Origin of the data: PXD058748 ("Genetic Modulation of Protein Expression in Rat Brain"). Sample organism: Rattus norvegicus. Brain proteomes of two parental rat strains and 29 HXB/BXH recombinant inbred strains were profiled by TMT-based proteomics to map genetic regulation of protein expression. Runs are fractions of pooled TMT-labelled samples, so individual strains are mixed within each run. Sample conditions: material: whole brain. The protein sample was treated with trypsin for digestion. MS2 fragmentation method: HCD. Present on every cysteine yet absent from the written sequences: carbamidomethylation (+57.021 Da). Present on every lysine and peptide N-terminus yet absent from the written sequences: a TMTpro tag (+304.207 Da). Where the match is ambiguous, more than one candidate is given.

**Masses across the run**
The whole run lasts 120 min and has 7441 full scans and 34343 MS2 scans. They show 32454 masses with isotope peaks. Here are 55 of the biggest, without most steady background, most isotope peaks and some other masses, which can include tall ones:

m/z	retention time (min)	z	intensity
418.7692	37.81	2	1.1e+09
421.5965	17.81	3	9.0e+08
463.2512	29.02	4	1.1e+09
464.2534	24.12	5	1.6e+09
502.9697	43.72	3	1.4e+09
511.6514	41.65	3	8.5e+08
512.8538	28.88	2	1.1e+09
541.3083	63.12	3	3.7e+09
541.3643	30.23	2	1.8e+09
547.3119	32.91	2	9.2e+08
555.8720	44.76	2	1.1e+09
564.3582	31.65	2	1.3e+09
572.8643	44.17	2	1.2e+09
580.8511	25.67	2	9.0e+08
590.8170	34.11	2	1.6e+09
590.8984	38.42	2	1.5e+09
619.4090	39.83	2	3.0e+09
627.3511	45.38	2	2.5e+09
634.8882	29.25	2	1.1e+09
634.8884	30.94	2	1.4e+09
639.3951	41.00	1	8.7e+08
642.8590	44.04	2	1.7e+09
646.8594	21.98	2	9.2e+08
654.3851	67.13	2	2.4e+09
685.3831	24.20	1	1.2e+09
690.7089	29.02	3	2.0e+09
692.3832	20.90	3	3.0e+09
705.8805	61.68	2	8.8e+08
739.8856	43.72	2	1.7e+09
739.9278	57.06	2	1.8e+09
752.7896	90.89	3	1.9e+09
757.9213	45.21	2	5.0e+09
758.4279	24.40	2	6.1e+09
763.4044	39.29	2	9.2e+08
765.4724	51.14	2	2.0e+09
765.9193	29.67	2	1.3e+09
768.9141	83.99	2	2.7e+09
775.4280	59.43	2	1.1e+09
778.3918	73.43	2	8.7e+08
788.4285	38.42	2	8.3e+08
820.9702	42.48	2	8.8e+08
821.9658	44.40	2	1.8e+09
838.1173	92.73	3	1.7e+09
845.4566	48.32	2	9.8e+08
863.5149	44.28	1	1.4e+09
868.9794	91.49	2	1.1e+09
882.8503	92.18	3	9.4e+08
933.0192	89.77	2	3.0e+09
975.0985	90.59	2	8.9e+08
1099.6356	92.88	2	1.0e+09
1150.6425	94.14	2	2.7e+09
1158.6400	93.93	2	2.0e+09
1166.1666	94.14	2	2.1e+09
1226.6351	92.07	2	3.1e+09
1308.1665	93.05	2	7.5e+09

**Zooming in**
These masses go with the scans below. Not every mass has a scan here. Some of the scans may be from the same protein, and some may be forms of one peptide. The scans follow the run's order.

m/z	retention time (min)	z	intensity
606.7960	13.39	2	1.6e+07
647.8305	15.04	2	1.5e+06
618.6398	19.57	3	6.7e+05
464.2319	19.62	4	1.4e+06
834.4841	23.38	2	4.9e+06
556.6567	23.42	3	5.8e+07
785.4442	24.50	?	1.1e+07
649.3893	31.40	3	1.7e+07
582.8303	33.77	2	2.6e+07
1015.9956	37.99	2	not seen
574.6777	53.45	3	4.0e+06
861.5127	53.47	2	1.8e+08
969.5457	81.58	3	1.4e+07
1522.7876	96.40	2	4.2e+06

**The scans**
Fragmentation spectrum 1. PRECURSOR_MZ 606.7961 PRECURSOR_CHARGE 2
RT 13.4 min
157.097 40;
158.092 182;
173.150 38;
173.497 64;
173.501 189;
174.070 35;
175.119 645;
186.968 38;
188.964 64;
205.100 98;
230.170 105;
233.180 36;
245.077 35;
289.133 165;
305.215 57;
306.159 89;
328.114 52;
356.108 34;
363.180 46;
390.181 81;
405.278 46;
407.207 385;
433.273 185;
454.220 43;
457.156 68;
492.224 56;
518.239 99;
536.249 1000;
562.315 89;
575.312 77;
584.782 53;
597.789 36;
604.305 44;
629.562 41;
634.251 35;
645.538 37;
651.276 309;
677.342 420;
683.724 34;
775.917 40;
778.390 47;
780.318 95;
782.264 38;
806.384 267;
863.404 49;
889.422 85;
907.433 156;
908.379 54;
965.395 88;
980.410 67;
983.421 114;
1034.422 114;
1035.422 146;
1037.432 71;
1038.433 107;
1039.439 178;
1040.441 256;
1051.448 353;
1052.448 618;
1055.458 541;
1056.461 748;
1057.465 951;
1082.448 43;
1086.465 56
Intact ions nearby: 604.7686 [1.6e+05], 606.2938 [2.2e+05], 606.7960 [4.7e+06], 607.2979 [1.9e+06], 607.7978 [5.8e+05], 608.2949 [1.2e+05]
Explained peaks: {"175.119": "y1", "306.159": "y2", "407.207": "y3", "536.249": "y4", "651.276": "y5", "780.318": "y6", "433.273": "b1", "562.315": "b2", "677.342": "b3", "806.384": "b4", "907.433": "b5", "158.092": "y1-NH3", "289.133": "y2-NH3", "390.181": "y3-NH3", "518.239": "y4-H2O", "634.251": "y5-NH3", "889.422": "b5-H2O", "405.278": "a1", "778.390": "a4", "597.789": "parent-H2O++", "245.077": "internal ED", "305.215": "whole tag"}
ID: QEDETMR (99%)

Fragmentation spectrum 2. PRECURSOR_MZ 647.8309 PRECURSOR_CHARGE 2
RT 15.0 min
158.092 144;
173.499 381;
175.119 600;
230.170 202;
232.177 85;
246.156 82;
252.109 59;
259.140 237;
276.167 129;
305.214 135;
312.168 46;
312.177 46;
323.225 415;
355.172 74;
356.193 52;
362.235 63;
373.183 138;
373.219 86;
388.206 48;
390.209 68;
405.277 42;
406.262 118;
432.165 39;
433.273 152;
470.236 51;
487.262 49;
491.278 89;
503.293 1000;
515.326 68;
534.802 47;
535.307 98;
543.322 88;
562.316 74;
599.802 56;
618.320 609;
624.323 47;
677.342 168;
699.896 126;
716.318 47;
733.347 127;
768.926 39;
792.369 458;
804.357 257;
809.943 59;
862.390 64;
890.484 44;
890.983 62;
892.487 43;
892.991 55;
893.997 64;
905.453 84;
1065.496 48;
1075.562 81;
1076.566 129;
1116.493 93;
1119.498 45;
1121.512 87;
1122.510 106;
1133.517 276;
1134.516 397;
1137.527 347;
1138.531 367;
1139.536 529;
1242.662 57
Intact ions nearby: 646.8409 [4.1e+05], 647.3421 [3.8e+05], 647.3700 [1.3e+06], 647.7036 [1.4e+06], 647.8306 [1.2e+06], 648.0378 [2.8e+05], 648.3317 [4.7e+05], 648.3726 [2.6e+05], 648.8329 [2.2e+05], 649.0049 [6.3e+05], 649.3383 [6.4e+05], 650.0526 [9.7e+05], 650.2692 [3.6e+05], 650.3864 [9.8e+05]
Explained peaks: {"175.119": "y1", "276.167": "y2", "390.209": "y3", "503.293": "y4", "618.320": "y5", "733.347": "y6", "862.390": "y7", "433.273": "b1", "562.316": "b2", "677.342": "b3", "792.369": "b4", "905.453": "b5", "158.092": "y1-NH3", "259.140": "y2-NH3", "373.183": "y3-NH3", "716.318": "y6-NH3", "405.277": "a1", "305.214": "whole tag"}
ID: QEDDLNTR (99%)

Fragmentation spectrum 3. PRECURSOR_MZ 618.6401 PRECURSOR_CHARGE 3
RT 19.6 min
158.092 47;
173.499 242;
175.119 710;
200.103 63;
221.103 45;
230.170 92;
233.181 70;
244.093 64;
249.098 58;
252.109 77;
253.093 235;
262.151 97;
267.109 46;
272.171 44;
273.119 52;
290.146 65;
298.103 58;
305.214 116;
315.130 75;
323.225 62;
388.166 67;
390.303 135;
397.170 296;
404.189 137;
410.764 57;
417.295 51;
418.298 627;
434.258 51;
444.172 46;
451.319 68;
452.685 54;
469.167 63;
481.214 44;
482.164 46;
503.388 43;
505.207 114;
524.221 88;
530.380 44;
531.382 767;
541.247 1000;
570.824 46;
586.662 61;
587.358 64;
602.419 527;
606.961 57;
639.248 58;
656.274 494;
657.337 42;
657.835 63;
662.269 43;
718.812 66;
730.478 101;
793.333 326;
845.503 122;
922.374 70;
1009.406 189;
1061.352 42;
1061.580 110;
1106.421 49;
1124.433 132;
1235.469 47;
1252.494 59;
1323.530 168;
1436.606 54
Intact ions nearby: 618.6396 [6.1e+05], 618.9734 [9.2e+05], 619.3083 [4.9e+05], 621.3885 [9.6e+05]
Explained peaks: {"175.119": "y1", "290.146": "y2", "404.189": "y3", "541.247": "y4", "656.274": "y5", "793.333": "y6", "397.170": "y6++", "922.374": "y7", "1009.406": "y8", "505.207": "y8++", "1124.433": "y9", "1252.494": "y10", "1323.530": "y11", "662.269": "y11++", "1436.606": "y12", "718.812": "y12++", "418.298": "b1", "531.382": "b2", "602.419": "b3", "730.478": "b4", "845.503": "b5", "1061.580": "b7", "657.337": "b9++", "158.092": "y1-NH3", "273.119": "y2-NH3", "524.221": "y4-NH3", "639.248": "y5-NH3", "388.166": "y6-H2O++", "452.685": "y7-H2O++", "1106.421": "y9-H2O", "1235.469": "y10-NH3", "390.303": "a1", "503.388": "a2", "200.103": "internal AQ", "244.093": "internal QD", "249.098": "internal EH-H2O", "252.109": "internal HN", "253.093": "internal HD", "267.109": "internal EH", "315.130": "internal AQD", "469.167": "internal DSEH", "482.164": "internal DHND", "305.214": "whole tag", "657.835": "b9++ iso1"}
ID: LLAQDSEHDHNDR (99%)

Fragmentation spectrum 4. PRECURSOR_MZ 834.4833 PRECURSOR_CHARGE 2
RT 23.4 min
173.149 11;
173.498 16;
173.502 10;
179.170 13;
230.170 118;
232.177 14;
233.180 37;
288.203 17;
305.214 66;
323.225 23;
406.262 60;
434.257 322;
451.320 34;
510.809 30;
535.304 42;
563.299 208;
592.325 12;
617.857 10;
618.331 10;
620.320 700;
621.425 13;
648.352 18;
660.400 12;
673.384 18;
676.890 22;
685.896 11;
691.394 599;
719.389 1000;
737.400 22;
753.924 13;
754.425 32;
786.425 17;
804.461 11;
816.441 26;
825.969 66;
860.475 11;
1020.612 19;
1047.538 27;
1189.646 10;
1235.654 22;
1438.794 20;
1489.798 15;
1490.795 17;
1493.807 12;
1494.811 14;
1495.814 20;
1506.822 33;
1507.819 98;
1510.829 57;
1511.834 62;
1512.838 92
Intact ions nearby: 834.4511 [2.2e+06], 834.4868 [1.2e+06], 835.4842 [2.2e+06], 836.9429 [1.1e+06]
Explained peaks: {"451.320": "y1", "621.425": "y3", "1020.612": "y6", "510.809": "y6++", "617.857": "y8++", "434.257": "b1", "648.352": "b3", "804.461": "b4", "1047.538": "b6", "406.262": "a1", "825.969": "parent-NH3++", "305.214": "whole tag"}
ID: EVDRNEGLK (90%)

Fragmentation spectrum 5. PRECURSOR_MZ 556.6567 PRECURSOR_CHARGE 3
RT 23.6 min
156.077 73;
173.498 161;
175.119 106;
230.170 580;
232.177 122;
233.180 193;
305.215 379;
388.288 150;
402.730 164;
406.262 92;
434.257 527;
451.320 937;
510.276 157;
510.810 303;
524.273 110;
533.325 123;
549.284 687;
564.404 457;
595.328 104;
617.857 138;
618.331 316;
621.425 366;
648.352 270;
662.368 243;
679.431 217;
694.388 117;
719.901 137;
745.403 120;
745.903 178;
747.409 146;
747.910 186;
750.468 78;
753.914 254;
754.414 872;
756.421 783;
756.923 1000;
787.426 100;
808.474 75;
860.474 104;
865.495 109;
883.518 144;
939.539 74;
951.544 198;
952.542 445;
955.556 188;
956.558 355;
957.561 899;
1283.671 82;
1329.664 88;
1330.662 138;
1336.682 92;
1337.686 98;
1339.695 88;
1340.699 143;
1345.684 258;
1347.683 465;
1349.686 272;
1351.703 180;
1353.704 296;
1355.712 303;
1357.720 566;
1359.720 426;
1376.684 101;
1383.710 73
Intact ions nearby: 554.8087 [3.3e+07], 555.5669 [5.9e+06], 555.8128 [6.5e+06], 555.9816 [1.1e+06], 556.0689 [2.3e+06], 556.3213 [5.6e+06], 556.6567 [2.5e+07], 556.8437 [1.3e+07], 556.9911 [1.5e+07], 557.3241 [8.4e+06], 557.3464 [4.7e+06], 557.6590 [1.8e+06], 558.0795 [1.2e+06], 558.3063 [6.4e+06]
The same neutral mass as scan 4, at another charge and at about the same time. The peaks in common include that scan's b1, b3, y1, y3, y6++ and y8++.
Explained peaks: {"451.320": "y1", "564.404": "y2", "621.425": "y3", "750.468": "y4", "510.810": "y6++", "617.857": "y8++", "434.257": "b1", "533.325": "b2", "648.352": "b3", "402.730": "b4++", "524.273": "b6++", "787.426": "b4-NH3", "406.262": "a1", "305.215": "whole tag"}
ID: EVDRNEGLK (99%)

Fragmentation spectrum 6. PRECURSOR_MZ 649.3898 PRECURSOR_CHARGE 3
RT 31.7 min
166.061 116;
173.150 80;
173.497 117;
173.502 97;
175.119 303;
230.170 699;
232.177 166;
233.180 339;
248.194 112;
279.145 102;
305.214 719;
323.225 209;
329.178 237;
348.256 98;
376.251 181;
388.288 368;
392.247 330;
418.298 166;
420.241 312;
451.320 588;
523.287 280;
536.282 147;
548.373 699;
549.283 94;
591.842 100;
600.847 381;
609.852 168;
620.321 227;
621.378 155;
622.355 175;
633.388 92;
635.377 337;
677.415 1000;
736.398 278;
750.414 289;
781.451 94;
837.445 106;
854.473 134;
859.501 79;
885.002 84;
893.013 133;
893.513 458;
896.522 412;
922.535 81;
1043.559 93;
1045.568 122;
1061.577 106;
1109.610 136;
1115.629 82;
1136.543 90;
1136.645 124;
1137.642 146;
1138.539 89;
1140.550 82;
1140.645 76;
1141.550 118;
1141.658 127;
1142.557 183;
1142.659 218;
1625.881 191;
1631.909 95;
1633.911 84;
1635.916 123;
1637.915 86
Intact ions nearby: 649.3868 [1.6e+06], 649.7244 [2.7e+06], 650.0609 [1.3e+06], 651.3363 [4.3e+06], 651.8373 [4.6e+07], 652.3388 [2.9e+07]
Explained peaks: {"451.320": "y1", "677.415": "y3", "392.247": "b1", "523.287": "b2", "622.355": "b3", "736.398": "b4", "837.445": "b5", "635.377": "b6++", "305.214": "whole tag"}
ID: SMVNTKPEK (99%)

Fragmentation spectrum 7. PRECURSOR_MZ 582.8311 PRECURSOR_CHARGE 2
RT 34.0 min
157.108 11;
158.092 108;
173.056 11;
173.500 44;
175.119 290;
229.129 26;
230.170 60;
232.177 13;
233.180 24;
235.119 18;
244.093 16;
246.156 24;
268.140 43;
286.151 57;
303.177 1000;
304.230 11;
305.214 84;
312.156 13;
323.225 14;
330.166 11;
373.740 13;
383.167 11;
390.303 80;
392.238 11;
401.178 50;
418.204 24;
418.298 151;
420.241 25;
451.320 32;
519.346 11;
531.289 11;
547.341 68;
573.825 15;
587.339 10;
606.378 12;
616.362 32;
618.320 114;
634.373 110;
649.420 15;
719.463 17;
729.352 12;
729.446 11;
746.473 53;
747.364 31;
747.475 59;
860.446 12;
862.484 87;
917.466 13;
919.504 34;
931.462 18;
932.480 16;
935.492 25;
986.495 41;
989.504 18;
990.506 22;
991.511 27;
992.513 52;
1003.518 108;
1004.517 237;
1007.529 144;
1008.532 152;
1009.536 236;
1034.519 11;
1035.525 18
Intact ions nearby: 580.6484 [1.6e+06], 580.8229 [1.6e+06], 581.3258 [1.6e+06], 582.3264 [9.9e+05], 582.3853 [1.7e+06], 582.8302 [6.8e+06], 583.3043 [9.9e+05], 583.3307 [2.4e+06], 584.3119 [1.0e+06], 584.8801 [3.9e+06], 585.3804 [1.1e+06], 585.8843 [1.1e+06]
Explained peaks: {"175.119": "y1", "246.156": "y2", "303.177": "y3", "418.204": "y4", "531.289": "y5", "618.320": "y6", "747.364": "y7", "418.298": "b1", "547.341": "b2", "634.373": "b3", "862.484": "b5", "919.504": "b6", "157.108": "y1-H2O", "158.092": "y1-NH3", "229.129": "y2-NH3", "286.151": "y3-NH3", "401.178": "y4-NH3", "729.352": "y7-H2O", "616.362": "b3-H2O", "729.446": "b4-H2O", "390.303": "a1", "519.346": "a2", "606.378": "a3", "573.825": "parent-H2O++", "173.056": "internal DG", "244.093": "internal DGA", "312.156": "internal ESI-H2O", "330.166": "internal ESI", "305.214": "whole tag"}
ID: LESIDGAR (99%)

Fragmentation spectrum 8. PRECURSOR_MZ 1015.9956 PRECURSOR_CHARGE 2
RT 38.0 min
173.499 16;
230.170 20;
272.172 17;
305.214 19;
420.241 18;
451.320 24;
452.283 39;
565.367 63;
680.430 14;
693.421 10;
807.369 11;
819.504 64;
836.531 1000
Explained peaks: {"451.320": "y1", "693.421": "y3", "420.241": "b1", "807.369": "b4", "305.214": "whole tag"}
ID: DEEEMEEAANQK (90%)

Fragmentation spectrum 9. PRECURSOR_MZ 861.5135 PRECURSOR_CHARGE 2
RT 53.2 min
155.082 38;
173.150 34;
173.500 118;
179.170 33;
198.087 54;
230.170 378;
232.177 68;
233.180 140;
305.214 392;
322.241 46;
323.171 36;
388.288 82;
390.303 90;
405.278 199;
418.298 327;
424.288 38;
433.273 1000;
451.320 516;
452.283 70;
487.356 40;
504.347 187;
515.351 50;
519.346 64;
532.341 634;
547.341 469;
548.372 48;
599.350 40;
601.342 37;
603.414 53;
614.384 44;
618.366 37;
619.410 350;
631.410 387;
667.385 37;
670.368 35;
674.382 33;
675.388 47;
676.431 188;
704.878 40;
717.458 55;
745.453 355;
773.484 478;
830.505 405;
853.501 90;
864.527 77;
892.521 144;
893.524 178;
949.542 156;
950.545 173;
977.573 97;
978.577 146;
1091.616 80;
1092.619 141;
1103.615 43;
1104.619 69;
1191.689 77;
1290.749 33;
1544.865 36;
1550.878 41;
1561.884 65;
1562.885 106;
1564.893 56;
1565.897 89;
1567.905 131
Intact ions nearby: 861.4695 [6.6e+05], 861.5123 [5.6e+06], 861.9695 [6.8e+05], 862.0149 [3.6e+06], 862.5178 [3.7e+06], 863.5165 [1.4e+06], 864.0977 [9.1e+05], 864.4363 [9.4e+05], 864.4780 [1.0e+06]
Explained peaks: {"451.320": "y1", "619.410": "y3", "676.431": "y4", "773.484": "y5", "830.505": "y6", "977.573": "y7", "1091.616": "y8", "433.273": "b1", "532.341": "b2", "631.410": "b3", "745.453": "b4", "892.521": "b5", "949.542": "b6", "1103.615": "b8", "614.384": "b3-NH3", "405.278": "a1", "504.347": "a2", "603.414": "a3", "717.458": "a4", "864.527": "a5", "155.082": "internal GP", "323.171": "internal PGPA", "305.214": "whole tag", "950.545": "b6 iso1"}
ID: QVVNFGPGPAK (99%)

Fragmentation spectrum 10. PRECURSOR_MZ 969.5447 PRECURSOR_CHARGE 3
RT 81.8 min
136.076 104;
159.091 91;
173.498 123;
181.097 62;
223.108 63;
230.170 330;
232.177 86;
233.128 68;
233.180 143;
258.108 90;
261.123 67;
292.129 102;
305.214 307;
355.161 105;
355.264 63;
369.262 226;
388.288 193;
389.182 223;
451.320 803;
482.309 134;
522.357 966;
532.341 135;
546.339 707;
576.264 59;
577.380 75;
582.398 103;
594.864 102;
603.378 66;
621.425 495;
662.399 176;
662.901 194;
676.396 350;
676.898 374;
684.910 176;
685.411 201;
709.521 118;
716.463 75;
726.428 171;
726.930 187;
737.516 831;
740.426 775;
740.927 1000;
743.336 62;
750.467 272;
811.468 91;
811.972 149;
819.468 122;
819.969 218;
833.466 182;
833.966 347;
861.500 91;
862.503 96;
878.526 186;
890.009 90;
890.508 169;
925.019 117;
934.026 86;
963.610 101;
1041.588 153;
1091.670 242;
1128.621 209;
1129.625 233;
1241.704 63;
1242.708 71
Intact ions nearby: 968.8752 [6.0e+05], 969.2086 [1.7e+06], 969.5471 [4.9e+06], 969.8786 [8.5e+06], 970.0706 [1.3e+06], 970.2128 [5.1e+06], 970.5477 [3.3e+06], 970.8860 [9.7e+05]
Explained peaks: {"451.320": "y1", "522.357": "y2", "621.425": "y3", "750.467": "y4", "878.526": "y5", "1041.588": "y6", "1128.621": "y7", "1241.704": "y8", "737.516": "b1", "369.262": "b1++", "963.610": "b3", "482.309": "b3++", "1091.670": "b4", "546.339": "b4++", "594.864": "b5++", "676.396": "b6++", "740.426": "b7++", "833.466": "b8++", "890.009": "b9++", "861.500": "y5-NH3", "925.019": "b10-NH3++", "709.521": "a1", "233.128": "internal PY-CO", "258.108": "internal EQ", "261.123": "internal PY", "292.129": "internal YQ", "355.161": "internal PEQ", "389.182": "internal QPY", "743.336": "internal PEQPYQ", "136.076": "Y immonium", "159.091": "W immonium", "305.214": "whole tag", "676.898": "b6++ iso1", "740.927": "b7++ iso1", "833.966": "b8++ iso1", "862.503": "y5-NH3 iso1", "890.508": "b9++ iso1", "1129.625": "y7 iso1", "1242.708": "y8 iso1"}
ID: KPEQPYQWLSYQEVAK (99%)

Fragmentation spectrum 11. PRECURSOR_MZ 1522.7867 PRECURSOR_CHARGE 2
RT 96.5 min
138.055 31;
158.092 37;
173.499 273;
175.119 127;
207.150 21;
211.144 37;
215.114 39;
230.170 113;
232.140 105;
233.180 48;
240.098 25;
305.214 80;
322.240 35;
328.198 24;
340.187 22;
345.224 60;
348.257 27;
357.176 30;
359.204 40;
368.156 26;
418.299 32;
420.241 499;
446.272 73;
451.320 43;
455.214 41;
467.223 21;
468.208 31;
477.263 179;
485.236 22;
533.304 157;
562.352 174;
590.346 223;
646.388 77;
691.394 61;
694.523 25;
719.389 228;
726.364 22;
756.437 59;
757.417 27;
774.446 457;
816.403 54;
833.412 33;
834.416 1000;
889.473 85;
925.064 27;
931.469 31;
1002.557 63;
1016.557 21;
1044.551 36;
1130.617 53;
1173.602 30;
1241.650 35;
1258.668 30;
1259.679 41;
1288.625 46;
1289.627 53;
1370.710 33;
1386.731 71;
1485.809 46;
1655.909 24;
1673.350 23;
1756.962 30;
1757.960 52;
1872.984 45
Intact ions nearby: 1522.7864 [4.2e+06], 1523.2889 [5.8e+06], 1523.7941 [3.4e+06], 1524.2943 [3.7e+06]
Explained peaks: {"175.119": "y1", "232.140": "y2", "345.224": "y3", "446.272": "y4", "533.304": "y5", "646.388": "y6", "774.446": "y7", "889.473": "y8", "1002.557": "y9", "1130.617": "y10", "1258.668": "y11", "1386.731": "y12", "1485.809": "y13", "1655.909": "y15", "1756.962": "y16", "420.241": "b1", "477.263": "b2", "590.346": "b3", "719.389": "b4", "834.416": "b5", "931.469": "b6", "1044.551": "b7", "1173.602": "b8", "1288.625": "b9", "158.092": "y1-NH3", "215.114": "y2-NH3", "328.198": "y3-NH3", "756.437": "y7-H2O", "757.417": "y7-NH3", "1241.650": "y11-NH3", "816.403": "b5-H2O", "562.352": "a3", "691.394": "a4", "1016.557": "a7", "211.144": "internal PL", "340.187": "internal PLE", "357.176": "internal QLD", "455.214": "internal LEDP", "485.236": "internal QQLD", "305.214": "whole tag", "1259.679": "y11 iso1", "1289.627": "b9 iso1", "1757.960": "y16 iso1"}
ID: DGLEDPLEDTGLVQQQLDQLSTIGR (99%)

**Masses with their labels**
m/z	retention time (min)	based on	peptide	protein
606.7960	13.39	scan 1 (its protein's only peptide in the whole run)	QEDETMR	Actin-related protein 2/3 complex subunit 3 (A6J198) (rests on one peptide)
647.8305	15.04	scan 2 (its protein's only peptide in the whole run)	QEDDLNTR	C1s (rests on one peptide)
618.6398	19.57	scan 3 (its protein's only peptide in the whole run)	LLAQDSEHDHNDR	Cacnb3 (rests on one peptide)
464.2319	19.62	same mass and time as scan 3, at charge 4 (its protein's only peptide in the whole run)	LLAQDSEHDHNDR	Cacnb3 (rests on one peptide)
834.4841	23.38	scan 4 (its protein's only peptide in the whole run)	EVDRNEGLK	Rab18 (rests on one peptide)
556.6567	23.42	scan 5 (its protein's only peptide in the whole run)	EVDRNEGLK	Rab18 (rests on one peptide)
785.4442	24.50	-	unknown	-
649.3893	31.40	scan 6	SMVNTKPEK	Cdc37
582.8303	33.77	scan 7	LESIDGAR	Gatd1
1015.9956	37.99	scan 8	DEEEMEEAANQK	Cacna1b
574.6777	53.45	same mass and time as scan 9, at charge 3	QVVNFGPGPAK	Psat1
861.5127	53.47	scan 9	QVVNFGPGPAK	Psat1
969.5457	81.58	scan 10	KPEQPYQWLSYQEVAK	Acsl6
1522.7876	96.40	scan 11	DGLEDPLEDTGLVQQQLDQLSTIGR	Xpo7